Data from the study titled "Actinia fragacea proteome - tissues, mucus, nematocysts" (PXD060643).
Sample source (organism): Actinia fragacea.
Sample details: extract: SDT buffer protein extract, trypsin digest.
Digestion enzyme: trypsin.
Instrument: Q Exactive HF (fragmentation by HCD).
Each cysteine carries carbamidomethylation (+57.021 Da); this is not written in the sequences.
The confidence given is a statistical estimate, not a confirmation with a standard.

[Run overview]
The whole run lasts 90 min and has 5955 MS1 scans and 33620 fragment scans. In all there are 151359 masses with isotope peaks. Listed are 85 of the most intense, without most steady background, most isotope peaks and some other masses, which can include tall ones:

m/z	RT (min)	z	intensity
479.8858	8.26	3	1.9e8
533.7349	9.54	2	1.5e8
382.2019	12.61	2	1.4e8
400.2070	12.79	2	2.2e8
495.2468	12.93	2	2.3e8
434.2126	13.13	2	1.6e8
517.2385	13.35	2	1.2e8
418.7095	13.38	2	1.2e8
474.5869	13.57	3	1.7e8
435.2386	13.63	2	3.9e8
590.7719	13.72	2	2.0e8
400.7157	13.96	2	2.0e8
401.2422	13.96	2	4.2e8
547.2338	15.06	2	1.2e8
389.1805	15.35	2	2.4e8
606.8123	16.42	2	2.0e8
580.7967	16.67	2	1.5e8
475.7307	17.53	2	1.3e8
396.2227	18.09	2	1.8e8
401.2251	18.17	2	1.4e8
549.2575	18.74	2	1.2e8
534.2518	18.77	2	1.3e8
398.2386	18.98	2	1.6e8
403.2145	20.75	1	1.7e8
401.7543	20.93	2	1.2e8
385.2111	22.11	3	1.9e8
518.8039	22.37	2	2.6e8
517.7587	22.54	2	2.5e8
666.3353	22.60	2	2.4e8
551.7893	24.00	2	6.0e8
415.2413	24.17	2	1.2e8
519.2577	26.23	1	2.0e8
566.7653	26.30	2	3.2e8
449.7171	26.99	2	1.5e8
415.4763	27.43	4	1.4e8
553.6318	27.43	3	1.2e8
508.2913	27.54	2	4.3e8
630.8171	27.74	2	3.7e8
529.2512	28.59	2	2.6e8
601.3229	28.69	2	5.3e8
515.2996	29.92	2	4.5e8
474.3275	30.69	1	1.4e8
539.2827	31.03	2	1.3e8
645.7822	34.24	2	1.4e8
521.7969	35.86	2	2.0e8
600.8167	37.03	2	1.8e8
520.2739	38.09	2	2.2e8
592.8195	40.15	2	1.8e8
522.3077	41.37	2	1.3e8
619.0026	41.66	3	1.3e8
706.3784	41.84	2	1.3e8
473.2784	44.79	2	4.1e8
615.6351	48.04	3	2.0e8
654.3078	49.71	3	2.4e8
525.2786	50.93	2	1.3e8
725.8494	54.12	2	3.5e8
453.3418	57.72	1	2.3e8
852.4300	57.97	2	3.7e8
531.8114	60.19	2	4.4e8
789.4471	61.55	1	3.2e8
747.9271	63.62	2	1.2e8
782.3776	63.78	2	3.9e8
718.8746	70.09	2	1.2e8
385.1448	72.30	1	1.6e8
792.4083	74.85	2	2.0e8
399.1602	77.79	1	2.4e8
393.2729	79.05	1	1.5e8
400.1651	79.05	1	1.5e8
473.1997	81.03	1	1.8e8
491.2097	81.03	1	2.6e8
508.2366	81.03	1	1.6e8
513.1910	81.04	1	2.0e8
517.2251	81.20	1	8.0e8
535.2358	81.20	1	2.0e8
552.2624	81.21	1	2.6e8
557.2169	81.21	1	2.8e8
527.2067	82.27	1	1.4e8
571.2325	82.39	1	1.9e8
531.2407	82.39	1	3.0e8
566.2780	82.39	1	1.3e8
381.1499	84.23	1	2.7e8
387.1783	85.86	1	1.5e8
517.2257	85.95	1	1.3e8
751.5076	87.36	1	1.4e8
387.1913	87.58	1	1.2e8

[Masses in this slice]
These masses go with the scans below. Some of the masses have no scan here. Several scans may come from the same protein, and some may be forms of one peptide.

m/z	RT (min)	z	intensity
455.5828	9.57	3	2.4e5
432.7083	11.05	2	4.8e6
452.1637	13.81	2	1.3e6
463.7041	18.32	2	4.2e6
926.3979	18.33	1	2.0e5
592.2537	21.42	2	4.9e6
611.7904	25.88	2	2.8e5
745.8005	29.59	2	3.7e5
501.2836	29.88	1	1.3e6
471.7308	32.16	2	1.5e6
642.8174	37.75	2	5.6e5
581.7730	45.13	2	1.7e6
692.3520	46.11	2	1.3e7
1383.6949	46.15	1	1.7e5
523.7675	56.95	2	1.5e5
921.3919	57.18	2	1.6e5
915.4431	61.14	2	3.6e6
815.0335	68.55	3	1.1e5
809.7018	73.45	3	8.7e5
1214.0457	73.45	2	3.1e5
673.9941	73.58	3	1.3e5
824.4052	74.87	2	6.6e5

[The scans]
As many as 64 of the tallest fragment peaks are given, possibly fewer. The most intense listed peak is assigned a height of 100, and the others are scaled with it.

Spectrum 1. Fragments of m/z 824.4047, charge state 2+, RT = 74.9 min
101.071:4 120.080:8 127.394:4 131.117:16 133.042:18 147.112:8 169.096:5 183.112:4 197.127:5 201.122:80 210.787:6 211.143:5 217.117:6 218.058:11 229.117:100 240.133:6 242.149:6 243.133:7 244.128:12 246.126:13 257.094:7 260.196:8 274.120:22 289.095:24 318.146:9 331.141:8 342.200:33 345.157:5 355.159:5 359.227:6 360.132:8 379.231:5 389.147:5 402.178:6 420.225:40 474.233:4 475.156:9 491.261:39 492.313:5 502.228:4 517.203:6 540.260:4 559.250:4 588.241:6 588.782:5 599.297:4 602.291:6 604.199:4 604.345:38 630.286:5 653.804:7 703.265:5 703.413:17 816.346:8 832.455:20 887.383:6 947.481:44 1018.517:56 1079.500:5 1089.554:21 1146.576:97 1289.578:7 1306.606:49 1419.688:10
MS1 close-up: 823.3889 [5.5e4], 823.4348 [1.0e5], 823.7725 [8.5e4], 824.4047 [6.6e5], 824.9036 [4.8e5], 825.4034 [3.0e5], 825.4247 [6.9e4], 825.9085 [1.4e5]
Possible peptides:
1) DILCGAADEVLACLK (0.99)
Protein: U5 small nuclear ribonucleoprotein 200 kDa helicase (LOC116302199, A0A6P8IKU8, Actinia tenebrosa)
Marked peaks: C(cam) immonium 133.042, y1 147.112, a2 201.122, internal-CG 218.058, b2 229.117, internal-LC-CO 246.126, y2 260.196, internal-LC 274.120, internal-CGA 289.095, internal-LCG 331.141, b3 342.200, internal-LAC 345.157, internal-CGAA 360.132, internal-LCGA 402.178, y3 420.225, y4-NH3 474.233, y4 491.261, b4 502.228, b5 559.250, a6 602.291, y5 604.345, b6 630.286, y12^2 653.804, y6 703.413, b8 816.346, y7 832.455, y8 947.481, y9 1018.517, y10 1089.554, y11 1146.576, y12-NH3 1289.578, y12 1306.606, y13 1419.688

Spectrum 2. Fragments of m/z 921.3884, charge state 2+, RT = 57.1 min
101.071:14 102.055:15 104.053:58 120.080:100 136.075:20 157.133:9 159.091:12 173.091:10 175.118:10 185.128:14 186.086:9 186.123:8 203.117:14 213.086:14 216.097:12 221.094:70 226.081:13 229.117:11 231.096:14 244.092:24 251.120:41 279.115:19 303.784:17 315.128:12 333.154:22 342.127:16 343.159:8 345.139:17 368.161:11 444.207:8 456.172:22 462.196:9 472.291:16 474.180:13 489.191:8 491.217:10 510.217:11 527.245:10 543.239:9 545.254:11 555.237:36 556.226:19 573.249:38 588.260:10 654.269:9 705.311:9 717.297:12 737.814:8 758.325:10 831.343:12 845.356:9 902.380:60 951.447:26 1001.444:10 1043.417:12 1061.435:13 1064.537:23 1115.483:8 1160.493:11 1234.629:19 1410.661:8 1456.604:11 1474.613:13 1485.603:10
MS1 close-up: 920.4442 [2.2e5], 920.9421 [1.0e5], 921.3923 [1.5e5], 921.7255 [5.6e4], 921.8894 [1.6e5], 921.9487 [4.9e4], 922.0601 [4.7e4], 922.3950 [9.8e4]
Possible peptides:
1) ETENVGSSQEVENAFMA (0.99)
Protein: Spectrin alpha chain, non-erythrocytic 1-like (LOC116308157, A0A6P8J9G7, Actinia tenebrosa)
Marked peaks: Q immonium 101.071, a1 102.055, M immonium 104.053, F immonium 120.080, internal-NA 186.086, b2-H2O 213.086, internal-SQ 216.097, y2 221.094, internal-EN-H2O 226.081, internal-EV 229.117, b2 231.096, internal-EN 244.092, internal-FM-CO 251.120, internal-FM 279.115, internal-ENA 315.128, internal-NAF 333.154, b3-H2O 342.127, internal-ENV 343.159, internal-TEN 345.139, y3 368.161, internal-TENV 444.207, b4-H2O 456.172, internal-ENAF 462.196, b4 474.180, a5 545.254, b5-H2O 555.237, b5-NH3 556.226, b5 573.249, b7 717.297, b10-H2O 1043.417, b10 1061.435, b11 1160.493, b14-H2O 1456.604, b14 1474.613

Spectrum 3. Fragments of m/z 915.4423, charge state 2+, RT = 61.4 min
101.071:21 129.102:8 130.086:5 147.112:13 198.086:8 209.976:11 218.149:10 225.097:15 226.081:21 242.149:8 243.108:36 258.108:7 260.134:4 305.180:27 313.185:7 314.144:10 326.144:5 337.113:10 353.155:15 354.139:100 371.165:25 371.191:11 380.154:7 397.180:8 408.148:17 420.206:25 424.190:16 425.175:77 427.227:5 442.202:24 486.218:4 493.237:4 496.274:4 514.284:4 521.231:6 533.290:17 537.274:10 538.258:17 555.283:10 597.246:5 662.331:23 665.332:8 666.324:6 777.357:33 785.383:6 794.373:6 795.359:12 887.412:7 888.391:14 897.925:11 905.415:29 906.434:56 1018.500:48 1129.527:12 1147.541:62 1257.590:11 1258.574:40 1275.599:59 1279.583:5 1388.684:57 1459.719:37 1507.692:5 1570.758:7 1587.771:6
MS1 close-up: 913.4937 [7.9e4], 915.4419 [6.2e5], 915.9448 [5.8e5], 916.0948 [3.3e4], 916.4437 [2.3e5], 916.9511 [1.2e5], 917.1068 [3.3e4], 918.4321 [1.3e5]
Possible peptides: none found

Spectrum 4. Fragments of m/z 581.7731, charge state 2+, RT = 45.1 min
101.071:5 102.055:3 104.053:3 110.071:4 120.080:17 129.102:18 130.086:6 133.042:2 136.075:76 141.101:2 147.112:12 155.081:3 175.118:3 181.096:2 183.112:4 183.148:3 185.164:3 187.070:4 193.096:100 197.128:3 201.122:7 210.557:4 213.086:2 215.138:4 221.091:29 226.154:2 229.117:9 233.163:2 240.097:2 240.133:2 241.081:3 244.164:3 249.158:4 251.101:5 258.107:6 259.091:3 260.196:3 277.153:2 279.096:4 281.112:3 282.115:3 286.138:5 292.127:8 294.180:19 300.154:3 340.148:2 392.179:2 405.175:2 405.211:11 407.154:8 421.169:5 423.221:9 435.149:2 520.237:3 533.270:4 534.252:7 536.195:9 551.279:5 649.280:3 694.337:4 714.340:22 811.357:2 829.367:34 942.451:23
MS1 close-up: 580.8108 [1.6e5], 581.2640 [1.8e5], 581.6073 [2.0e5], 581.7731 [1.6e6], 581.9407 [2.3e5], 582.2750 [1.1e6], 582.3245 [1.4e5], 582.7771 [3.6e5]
Possible peptides:
1) GYLDYQEFK (0.99)
Protein: Spectrin alpha chain, non-erythrocytic 1-like (LOC116308157, A0A6P8J9G7, Actinia tenebrosa)
Marked peaks: Q immonium 101.071, E immonium 102.055, F immonium 120.080, y1-H2O 129.102, y1-NH3 130.086, Y immonium 136.075, y1 147.112, a2 193.096, internal-LD-CO 201.122, b2 221.091, internal-LD 229.117, internal-QE-H2O 240.097, internal-DY-CO 251.101, internal-QE 258.107, y2-NH3 277.153, internal-DY 279.096, internal-YQ 292.127, y2 294.180, internal-YLD 392.179, internal-QEF 405.175, y3-H2O 405.211, internal-DYQ 407.154, internal-YQE 421.169, y3 423.221, internal-LDYQ 520.237, y4-H2O 533.270, y4-NH3 534.252, internal-DYQE 536.195, y4 551.279, y5 714.340, y6-H2O 811.357, y6 829.367, y7 942.451

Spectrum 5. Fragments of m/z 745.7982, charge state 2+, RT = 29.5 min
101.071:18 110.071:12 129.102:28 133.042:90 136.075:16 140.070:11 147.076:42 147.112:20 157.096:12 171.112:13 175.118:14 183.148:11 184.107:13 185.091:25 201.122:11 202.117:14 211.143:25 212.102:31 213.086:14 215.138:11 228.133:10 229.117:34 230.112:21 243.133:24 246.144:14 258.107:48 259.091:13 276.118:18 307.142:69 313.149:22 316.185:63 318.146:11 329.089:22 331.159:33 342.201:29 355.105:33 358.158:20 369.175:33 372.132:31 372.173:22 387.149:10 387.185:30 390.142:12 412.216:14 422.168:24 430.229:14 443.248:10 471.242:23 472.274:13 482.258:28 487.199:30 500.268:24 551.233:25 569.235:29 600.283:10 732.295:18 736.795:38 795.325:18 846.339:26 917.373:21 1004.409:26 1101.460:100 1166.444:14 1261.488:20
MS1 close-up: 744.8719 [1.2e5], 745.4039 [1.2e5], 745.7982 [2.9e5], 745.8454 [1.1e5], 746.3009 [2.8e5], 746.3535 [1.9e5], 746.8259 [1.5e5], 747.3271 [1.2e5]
Possible peptides:
1) QTCPSANYFDCK (0.90)
Protein: Proteasome subunit alpha type (LOC116300557, A0A6P8ICJ1, Actinia tenebrosa)
Marked peaks: a1 101.071, y1-H2O 129.102, C(cam) immonium 133.042, Y immonium 136.075, y1 147.112, a2 202.117, b2-H2O 212.102, b2-NH3 213.086, b2 230.112, y2 307.142, b3-H2O 372.132, b3 390.142, y3 422.168, b4 487.199, y9^2 551.233, y4 569.235, y5 732.295, parent-H2O^2 736.795, y6 846.339, y7 917.373, y8 1004.409, y9 1101.460, b10-H2O 1166.444, y10 1261.488

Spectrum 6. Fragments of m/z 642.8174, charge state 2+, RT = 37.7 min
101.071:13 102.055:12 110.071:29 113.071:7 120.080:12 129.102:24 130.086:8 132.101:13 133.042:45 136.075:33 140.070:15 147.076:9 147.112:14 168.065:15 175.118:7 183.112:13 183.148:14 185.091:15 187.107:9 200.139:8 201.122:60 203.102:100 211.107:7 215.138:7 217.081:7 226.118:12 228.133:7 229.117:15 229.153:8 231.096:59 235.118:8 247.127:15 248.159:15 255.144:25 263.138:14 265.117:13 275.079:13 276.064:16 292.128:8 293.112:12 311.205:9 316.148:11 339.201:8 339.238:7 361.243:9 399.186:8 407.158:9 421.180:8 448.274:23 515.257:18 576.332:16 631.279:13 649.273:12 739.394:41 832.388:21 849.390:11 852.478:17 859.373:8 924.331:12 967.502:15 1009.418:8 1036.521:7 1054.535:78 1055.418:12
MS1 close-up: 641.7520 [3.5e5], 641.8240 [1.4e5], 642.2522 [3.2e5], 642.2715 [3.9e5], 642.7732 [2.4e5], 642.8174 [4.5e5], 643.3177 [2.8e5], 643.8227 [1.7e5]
Possible peptides:
1) TESDLYQSLTK (0.99)
Protein: Spectrin alpha chain, non-erythrocytic 1-like (LOC116308157, A0A6P8J9G7, Actinia tenebrosa)
Marked peaks: Q immonium 101.071, E immonium 102.055, y1-H2O 129.102, y1-NH3 130.086, Y immonium 136.075, y1 147.112, a2 203.102, b2 231.096, y2 248.159, internal-SDL 316.148, y3 361.243, y4 448.274, y5 576.332, y6 739.394, y7 852.478, y8 967.502, y9-H2O 1036.521, y9 1054.535

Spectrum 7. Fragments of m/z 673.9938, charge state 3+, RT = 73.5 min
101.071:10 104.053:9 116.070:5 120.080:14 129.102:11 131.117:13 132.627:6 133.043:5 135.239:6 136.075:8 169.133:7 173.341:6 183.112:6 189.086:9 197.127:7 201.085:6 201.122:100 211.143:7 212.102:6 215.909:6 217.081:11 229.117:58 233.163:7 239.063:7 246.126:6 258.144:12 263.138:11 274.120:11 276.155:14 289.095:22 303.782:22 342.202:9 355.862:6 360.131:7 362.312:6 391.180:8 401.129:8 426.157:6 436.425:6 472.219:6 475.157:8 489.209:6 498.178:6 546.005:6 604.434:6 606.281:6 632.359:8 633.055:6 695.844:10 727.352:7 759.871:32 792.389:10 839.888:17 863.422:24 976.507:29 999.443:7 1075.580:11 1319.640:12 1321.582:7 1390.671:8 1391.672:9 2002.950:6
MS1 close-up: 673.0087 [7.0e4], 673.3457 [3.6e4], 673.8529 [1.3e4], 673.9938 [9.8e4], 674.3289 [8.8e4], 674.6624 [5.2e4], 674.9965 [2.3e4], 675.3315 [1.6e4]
Against scan 1, the neutral mass is about 372.16 Da heavier. The peaks in common include that scan's b2 and b3. Shifted by that mass: that scan's y2 to 632.359 (y5 here), y3 to 792.389 (y6 here), y4 to 863.422 (y7 here), y5 to 976.507 (y8 here), y6 to 1075.580 (y9 here).
Possible peptides:
1) DILCGAADEVLACLKDEK (0.99)
Protein: U5 small nuclear ribonucleoprotein 200 kDa helicase (LOC116302199, A0A6P8IKU8, Actinia tenebrosa)
Marked peaks: y1-H2O 129.102, C(cam) immonium 133.043, a2 201.122, b2 229.117, internal-LC-CO 246.126, y2-H2O 258.144, internal-LC 274.120, y2 276.155, internal-CGA 289.095, b3 342.202, internal-CGAA 360.131, y3 391.180, y5 632.359, y12^2 695.844, y14^2 759.871, y6 792.389, y15^2 839.888, y7 863.422, y8 976.507, y9 1075.580, y11 1319.640, y12 1390.671, y12 iso1 1391.672

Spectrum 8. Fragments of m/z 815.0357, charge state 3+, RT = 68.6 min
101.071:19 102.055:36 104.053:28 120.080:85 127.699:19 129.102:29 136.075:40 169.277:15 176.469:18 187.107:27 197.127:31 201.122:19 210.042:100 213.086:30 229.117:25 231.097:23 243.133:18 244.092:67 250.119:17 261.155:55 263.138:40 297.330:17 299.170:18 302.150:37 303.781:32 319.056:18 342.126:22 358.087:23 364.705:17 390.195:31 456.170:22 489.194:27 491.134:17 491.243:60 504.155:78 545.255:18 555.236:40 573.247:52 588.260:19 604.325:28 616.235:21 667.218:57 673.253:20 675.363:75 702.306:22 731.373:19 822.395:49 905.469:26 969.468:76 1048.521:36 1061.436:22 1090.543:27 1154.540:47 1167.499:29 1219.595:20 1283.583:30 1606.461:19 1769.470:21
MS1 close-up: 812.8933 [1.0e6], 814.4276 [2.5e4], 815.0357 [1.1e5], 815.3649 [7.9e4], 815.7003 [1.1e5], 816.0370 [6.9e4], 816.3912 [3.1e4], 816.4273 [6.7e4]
Against scan 2, the neutral mass is about 601.32 Da heavier. Recurring here: scan 2's b2, b5 and b10. Shifted by that mass: scan 2's y3 to 969.468 (y9 here).
Possible peptides:
1) ETENVGSSQEVENAFM[Oxidation]ALTEGGK (0.99)
Protein: Spectrin alpha chain, non-erythrocytic 1-like (LOC116308157, A0A6P8J9G7, Actinia tenebrosa)
Marked peaks: Q immonium 101.071, a1 102.055, M immonium 104.053, F immonium 120.080, y1-H2O 129.102, y2-NH3 187.107, internal-EV-CO 201.122, b2-H2O 213.086, internal-EV 229.117, b2 231.097, internal-EN 244.092, y3 261.155, b3-H2O 342.126, y4 390.195, b4-H2O 456.170, y5 491.243, a5 545.255, b5-H2O 555.236, b5 573.247, y6 604.325, y7 675.363, y8 822.395, y9-CH4SO 905.469, y9 969.468, b10 1061.436, y11-CH4SO 1090.543, y11 1154.540, y12 1283.583

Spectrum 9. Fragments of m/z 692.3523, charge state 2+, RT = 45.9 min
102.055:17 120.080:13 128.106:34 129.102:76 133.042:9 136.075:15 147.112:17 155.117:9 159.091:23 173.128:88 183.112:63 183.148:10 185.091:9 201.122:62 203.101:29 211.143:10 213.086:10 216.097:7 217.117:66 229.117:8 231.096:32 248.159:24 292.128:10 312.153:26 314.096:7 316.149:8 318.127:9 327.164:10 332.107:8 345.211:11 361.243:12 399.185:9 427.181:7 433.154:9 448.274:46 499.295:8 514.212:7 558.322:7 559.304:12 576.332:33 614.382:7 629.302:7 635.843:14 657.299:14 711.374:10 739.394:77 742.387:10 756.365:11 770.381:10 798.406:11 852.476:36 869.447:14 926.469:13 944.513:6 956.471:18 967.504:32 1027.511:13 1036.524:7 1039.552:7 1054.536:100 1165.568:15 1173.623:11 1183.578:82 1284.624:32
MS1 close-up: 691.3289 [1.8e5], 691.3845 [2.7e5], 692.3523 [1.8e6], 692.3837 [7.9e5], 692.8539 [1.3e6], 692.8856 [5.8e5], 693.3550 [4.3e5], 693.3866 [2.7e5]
Against scan 6, this peptide measures about 99.07 Da heavier. Recurring here: scan 6's y2, y3, y4, y5, y6, y7, y8 and y9.
Possible peptides:
1) VTESDLYQSLTK (0.99)
Protein: Spectrin alpha chain, non-erythrocytic 1-like (LOC116308157, A0A6P8J9G7, Actinia tenebrosa)
Marked peaks: E immonium 102.055, y1-H2O 129.102, Y immonium 136.075, y1 147.112, a2 173.128, b2-H2O 183.112, b2 201.122, internal-TE-CO 203.101, internal-TE-H2O 213.086, internal-QS 216.097, internal-DL 229.117, internal-TE 231.096, y2 248.159, internal-YQ 292.128, b3-H2O 312.153, internal-ESD-H2O 314.096, internal-SDL 316.149, internal-TES 318.127, internal-ESD 332.107, y3 361.243, b4-H2O 399.185, internal-TESD 433.154, y4 448.274, b5-H2O 514.212, y5-H2O 558.322, y5-NH3 559.304, y5 576.332, y6 739.394, y7 852.476, y8 967.504, y9-H2O 1036.524, y9 1054.536, y10-H2O 1165.568, y10 1183.578, y11 1284.624

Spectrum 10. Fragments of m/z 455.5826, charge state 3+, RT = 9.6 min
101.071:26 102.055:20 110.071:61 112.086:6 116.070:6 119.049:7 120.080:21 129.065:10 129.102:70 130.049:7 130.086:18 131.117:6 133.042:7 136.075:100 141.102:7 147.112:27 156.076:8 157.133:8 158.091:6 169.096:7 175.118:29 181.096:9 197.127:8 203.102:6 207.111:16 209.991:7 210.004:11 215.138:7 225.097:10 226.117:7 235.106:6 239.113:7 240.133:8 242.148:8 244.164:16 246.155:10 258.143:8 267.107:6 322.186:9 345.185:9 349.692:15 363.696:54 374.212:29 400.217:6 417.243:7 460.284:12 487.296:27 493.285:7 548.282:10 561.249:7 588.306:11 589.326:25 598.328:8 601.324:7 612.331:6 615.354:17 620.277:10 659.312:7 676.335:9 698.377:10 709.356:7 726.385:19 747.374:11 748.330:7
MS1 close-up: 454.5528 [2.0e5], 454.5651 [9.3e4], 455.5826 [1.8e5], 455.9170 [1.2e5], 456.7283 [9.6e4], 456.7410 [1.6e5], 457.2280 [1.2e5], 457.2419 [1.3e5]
Possible peptides:
1) KHNLEQQIQAR (0.99)
Protein: Spectrin alpha chain, non-erythrocytic 1-like (LOC116308157, A0A6P8J9G7, Actinia tenebrosa)
Marked peaks: Q immonium 101.071, E immonium 102.055, H immonium 110.071, R-NH3 immonium 112.086, y1-NH3 158.091, y1 175.118, y2 246.155, y6-NH3^2 363.696, y3 374.212, y4 487.296, b4 493.285, y5-NH3 598.328, y5 615.354, y6-NH3 726.385

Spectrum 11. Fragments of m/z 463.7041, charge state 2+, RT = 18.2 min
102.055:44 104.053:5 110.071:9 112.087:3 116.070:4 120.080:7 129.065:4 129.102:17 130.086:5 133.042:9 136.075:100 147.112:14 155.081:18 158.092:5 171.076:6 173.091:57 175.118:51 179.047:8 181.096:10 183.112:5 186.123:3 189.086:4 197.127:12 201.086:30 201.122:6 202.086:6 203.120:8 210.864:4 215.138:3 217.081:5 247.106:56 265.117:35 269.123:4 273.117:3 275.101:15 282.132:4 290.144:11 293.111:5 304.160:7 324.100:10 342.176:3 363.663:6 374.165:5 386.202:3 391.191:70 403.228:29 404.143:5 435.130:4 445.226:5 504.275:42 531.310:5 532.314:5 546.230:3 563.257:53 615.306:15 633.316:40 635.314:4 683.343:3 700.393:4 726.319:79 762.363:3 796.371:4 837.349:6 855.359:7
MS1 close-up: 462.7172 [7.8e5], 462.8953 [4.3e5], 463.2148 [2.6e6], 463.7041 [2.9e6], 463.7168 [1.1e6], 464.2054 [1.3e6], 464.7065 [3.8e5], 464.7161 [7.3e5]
Possible peptides:
1) AEYCIDR (0.99)
Protein: Spectrin alpha chain, non-erythrocytic 1-like (LOC116308157, A0A6P8J9G7, Actinia tenebrosa)
Marked peaks: E immonium 102.055, R-NH3 immonium 112.087, C(cam) immonium 133.042, Y immonium 136.075, y1-NH3 158.092, a2 173.091, y1 175.118, b2 201.086, internal-EY-CO 265.117, y2-NH3 273.117, internal-EY-H2O 275.101, y4^2 282.132, y2 290.144, internal-EY 293.111, internal-YC 324.100, y5^2 363.663, y3-NH3 386.202, y3 403.228, y4-NH3 546.230, y4 563.257, y5 726.319, y6-H2O 837.349, y6 855.359

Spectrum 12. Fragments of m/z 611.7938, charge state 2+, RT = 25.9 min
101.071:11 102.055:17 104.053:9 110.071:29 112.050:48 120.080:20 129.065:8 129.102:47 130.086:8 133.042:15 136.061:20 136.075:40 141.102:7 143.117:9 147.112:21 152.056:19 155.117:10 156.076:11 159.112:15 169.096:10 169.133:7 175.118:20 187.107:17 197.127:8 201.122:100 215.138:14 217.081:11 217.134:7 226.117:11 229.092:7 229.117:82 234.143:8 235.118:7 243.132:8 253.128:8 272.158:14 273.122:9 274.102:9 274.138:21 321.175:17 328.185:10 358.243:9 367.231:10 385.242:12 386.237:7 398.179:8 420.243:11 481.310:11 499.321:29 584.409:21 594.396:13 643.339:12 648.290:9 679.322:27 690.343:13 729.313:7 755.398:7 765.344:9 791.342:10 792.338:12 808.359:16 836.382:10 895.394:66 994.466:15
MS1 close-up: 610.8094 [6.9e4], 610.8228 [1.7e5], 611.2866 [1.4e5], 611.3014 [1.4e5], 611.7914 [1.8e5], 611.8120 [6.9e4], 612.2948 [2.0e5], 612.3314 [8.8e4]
Possible peptides:
1) DLVSEGSDVSSK (0.99)
Protein: Mucin-5AC-like (LOC116287950, A0A6P8HCV4, Actinia tenebrosa)
Marked peaks: E immonium 102.055, y1-H2O 129.102, y1-NH3 130.086, y1 147.112, a2 201.122, b2 229.117, y2 234.143, internal-SEG 274.102, internal-VSS 274.138, y3 321.175, b3 328.185, y4 420.243, y7 679.322, y8-NH3 791.342, y8 808.359, y9 895.394, y10 994.466

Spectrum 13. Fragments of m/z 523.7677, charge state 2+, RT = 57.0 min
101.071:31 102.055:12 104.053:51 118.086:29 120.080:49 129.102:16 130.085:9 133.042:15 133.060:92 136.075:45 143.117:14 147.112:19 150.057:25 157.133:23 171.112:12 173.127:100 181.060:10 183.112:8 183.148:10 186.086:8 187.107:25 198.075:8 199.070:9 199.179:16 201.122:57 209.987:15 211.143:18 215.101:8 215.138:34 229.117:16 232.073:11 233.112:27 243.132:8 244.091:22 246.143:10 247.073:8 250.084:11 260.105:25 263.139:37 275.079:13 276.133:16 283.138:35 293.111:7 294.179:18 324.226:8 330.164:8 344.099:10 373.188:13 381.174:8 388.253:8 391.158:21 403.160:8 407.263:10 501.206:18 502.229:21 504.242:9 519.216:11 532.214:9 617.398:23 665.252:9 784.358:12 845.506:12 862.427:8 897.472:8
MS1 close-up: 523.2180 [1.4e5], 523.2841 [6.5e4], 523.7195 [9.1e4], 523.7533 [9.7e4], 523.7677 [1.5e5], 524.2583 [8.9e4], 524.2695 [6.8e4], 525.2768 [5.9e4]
Possible peptides:
1) NCSIGLVGLN (0.60)
2) other (0.40)
Protein: Proteasome subunit alpha type (LOC116300557, A0A6P8ICJ1, Actinia tenebrosa), if the peptide is right
Marked peaks: C(cam) immonium 133.042, y1 133.060, y2-NH3 229.117, y2 246.143, b2 275.079, b3-H2O 344.099, b5 532.214, b8-NH3 784.358

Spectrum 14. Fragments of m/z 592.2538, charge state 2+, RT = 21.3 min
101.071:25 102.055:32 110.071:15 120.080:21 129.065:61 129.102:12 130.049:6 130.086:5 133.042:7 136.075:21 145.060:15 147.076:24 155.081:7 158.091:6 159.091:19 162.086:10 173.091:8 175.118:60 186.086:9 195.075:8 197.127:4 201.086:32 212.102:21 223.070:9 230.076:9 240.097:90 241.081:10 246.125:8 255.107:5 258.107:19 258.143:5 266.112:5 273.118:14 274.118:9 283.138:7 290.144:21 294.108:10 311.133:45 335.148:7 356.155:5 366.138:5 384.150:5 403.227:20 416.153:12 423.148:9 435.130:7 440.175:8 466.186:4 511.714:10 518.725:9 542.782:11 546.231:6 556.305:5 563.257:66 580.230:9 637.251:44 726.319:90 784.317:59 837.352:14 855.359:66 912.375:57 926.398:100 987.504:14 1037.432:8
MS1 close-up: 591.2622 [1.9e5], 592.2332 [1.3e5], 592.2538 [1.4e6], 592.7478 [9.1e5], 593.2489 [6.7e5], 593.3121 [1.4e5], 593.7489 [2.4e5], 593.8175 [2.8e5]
Compared with scan 11, this peptide measures about 257.10 Da heavier. Recurring here: scan 11's y1, y2, y3, y4, y5 and y6.
Possible peptides:
1) EQAEYCIDR (0.99)
Protein: Spectrin alpha chain, non-erythrocytic 1-like (LOC116308157, A0A6P8J9G7, Actinia tenebrosa)
Marked peaks: Q immonium 101.071, a1 102.055, C(cam) immonium 133.042, Y immonium 136.075, y1-NH3 158.091, internal-AE-CO 173.091, y1 175.118, internal-AE 201.086, b2-H2O 240.097, b2-NH3 241.081, internal-CI-CO 246.125, b2 258.107, y2-NH3 273.118, internal-CI 274.118, y2 290.144, b3-H2O 311.133, y3 403.227, b4-H2O 440.175, y8-H2O^2 518.725, y4-NH3 546.231, y4 563.257, y5 726.319, y6-H2O 837.352, y6 855.359, y7 926.398, y8-NH3 1037.432

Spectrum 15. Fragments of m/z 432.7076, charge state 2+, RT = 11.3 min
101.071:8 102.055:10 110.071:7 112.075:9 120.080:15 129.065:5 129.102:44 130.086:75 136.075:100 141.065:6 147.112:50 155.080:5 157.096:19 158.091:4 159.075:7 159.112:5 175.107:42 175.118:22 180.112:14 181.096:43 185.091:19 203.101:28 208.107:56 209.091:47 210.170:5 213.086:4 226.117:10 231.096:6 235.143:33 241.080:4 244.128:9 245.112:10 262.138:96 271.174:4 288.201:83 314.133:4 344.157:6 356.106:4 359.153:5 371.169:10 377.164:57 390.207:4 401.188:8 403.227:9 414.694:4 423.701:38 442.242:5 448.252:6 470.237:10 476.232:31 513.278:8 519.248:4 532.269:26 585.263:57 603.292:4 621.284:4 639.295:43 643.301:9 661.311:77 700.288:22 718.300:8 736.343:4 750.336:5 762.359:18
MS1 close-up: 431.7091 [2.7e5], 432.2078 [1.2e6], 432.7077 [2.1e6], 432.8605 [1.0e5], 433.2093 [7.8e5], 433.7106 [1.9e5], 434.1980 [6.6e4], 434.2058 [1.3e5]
Possible peptides:
1) QPYVDDK (0.99)
Protein: Spectrin alpha chain, non-erythrocytic 1-like (LOC116308157, A0A6P8J9G7, Actinia tenebrosa)
Marked peaks: a1 101.071, y1-H2O 129.102, y1-NH3 130.086, Y immonium 136.075, y1 147.112, b2-H2O 208.107, b2-NH3 209.091, b2 226.117, y2-H2O 244.128, y2-NH3 245.112, y2 262.138, y3-H2O 359.153, b3-H2O 371.169, y3 377.164, parent-H2O^2 423.701, b4-H2O 470.237, y4 476.232, b5-H2O 585.263, y5-H2O 621.284, y5 639.295, b6-H2O 700.288, b6 718.300, y6 736.343

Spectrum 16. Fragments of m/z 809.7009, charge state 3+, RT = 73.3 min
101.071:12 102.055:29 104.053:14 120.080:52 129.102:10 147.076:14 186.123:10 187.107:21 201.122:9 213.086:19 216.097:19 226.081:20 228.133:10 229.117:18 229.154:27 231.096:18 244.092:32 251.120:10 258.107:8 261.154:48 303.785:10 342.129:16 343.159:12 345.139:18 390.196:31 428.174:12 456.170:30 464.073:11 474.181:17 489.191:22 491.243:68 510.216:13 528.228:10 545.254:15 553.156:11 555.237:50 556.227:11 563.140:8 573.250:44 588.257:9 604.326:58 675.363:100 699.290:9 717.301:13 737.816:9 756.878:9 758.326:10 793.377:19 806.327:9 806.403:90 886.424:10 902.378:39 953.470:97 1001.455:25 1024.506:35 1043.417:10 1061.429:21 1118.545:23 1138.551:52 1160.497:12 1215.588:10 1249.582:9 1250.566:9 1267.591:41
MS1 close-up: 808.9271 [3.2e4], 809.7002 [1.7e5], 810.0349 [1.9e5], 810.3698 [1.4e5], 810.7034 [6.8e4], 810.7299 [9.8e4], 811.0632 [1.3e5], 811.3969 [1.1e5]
Relative to scan 8, the neutral mass is about 16.00 Da lighter. The peaks in common include that scan's b2, b5, b10, y3, y4, y5, y6 and y7. Shifted by that mass: that scan's y8 to 806.403, y9 to 953.470, y11 to 1138.551, y12 to 1267.591.
Possible peptides:
1) ETENVGSSQEVENAFMALTEGGK (0.99)
Protein: Spectrin alpha chain, non-erythrocytic 1-like (LOC116308157, A0A6P8J9G7, Actinia tenebrosa)
Marked peaks: Q immonium 101.071, a1 102.055, M immonium 104.053, F immonium 120.080, y1-H2O 129.102, y2-H2O 186.123, y2-NH3 187.107, internal-EV-CO 201.122, b2-H2O 213.086, internal-SQ 216.097, internal-EN-H2O 226.081, internal-EV 229.117, b2 231.096, internal-EN 244.092, internal-QE 258.107, y3 261.154, b3-H2O 342.129, internal-ENV 343.159, internal-TEN 345.139, y4 390.196, b4-H2O 456.170, b4 474.181, y5 491.243, a5 545.254, b5-H2O 555.237, b5-NH3 556.227, b5 573.250, y6 604.326, y7 675.363, b7-H2O 699.290, b7 717.301, y8 806.403, y9 953.470, y10 1024.506, b10-H2O 1043.417, b10 1061.429, y11 1138.551, b11 1160.497, y12-H2O 1249.582, y12-NH3 1250.566, y12 1267.591

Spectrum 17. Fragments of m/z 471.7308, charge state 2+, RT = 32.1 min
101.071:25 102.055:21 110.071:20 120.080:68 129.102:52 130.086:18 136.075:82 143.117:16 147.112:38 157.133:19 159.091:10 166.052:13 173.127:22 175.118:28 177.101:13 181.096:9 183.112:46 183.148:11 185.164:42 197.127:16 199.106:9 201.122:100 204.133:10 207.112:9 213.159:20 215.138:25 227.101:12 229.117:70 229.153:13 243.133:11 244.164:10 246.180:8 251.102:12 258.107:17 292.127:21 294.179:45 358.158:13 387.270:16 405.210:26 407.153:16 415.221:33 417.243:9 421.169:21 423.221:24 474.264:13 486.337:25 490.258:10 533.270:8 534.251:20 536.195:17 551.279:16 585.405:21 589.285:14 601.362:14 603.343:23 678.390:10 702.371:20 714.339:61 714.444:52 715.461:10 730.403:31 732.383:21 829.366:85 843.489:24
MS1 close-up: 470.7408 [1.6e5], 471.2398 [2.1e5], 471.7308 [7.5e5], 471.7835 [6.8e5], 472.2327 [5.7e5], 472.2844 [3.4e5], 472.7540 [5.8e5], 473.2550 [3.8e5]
Against scan 4, this peptide measures about 220.08 Da lighter. Recurring here: scan 4's y1, y2, y3, y4, y5 and y6.
Possible peptides:
1) LDYQEFK (0.99)
Protein: Spectrin alpha chain, non-erythrocytic 1-like (LOC116308157, A0A6P8J9G7, Actinia tenebrosa)
Marked peaks: Q immonium 101.071, E immonium 102.055, F immonium 120.080, y1-H2O 129.102, y1-NH3 130.086, Y immonium 136.075, y1 147.112, a2 201.122, b2 229.117, internal-QE 258.107, internal-YQ 292.127, y2 294.179, y3-H2O 405.210, internal-DYQ 407.153, internal-YQE 421.169, y3 423.221, y4-H2O 533.270, y4-NH3 534.251, internal-DYQE 536.195, y4 551.279, y5 714.339, y6 829.366

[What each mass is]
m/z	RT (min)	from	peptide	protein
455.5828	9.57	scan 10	KHNLEQQIQAR	Spectrin alpha chain, non-erythrocytic 1-like (A0A6P8J9G7)
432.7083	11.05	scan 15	QPYVDDK	Spectrin alpha chain, non-erythrocytic 1-like (A0A6P8J9G7)
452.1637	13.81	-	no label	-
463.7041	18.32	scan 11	AEYCIDR	Spectrin alpha chain, non-erythrocytic 1-like (A0A6P8J9G7)
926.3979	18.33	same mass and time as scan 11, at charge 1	AEYCIDR	Spectrin alpha chain, non-erythrocytic 1-like (A0A6P8J9G7)
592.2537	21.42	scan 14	EQAEYCIDR	Spectrin alpha chain, non-erythrocytic 1-like (A0A6P8J9G7)
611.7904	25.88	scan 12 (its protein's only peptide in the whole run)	DLVSEGSDVSSK	Mucin-5AC-like (A0A6P8HCV4) (rests on one peptide)
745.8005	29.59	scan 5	QTCPSANYFDCK	Proteasome subunit alpha type (A0A6P8ICJ1)
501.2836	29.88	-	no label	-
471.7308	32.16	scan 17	LDYQEFK	Spectrin alpha chain, non-erythrocytic 1-like (A0A6P8J9G7)
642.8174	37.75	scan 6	TESDLYQSLTK	Spectrin alpha chain, non-erythrocytic 1-like (A0A6P8J9G7)
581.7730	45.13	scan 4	GYLDYQEFK	Spectrin alpha chain, non-erythrocytic 1-like (A0A6P8J9G7)
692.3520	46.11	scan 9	VTESDLYQSLTK	Spectrin alpha chain, non-erythrocytic 1-like (A0A6P8J9G7)
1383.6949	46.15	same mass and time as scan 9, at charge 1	VTESDLYQSLTK	Spectrin alpha chain, non-erythrocytic 1-like (A0A6P8J9G7)
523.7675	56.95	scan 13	NCSIGLVGLN (uncertain)	Proteasome subunit alpha type (A0A6P8ICJ1), if the peptide is right
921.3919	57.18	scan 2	ETENVGSSQEVENAFMA	Spectrin alpha chain, non-erythrocytic 1-like (A0A6P8J9G7)
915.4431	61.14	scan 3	no label	-
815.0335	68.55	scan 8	ETENVGSSQEVENAFM[Oxidation]ALTEGGK	Spectrin alpha chain, non-erythrocytic 1-like (A0A6P8J9G7)
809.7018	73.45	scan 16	ETENVGSSQEVENAFMALTEGGK	Spectrin alpha chain, non-erythrocytic 1-like (A0A6P8J9G7)
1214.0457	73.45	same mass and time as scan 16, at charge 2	ETENVGSSQEVENAFMALTEGGK	Spectrin alpha chain, non-erythrocytic 1-like (A0A6P8J9G7)
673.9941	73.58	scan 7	DILCGAADEVLACLKDEK	U5 small nuclear ribonucleoprotein 200 kDa helicase (A0A6P8IKU8)
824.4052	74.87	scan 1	DILCGAADEVLACLK	U5 small nuclear ribonucleoprotein 200 kDa helicase (A0A6P8IKU8)

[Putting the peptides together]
- Scans 1 and 7: 2 peptides of U5 small nuclear ribonucleoprotein 200 kDa helicase (LOC116302199, A0A6P8IKU8, Actinia tenebrosa). These scans cover residues 129-146 of its 2131 residues.
- Scans 2, 4, 6, 8, 9, 10, 11, 14, 15, 16 and 17: 10 peptides of Spectrin alpha chain, non-erythrocytic 1-like (LOC116308157, A0A6P8J9G7, Actinia tenebrosa). These scans cover residues 2245-2255, 2281-2289, 2339-2361, 2365-2385 and 2387-2393 of its 2414 residues.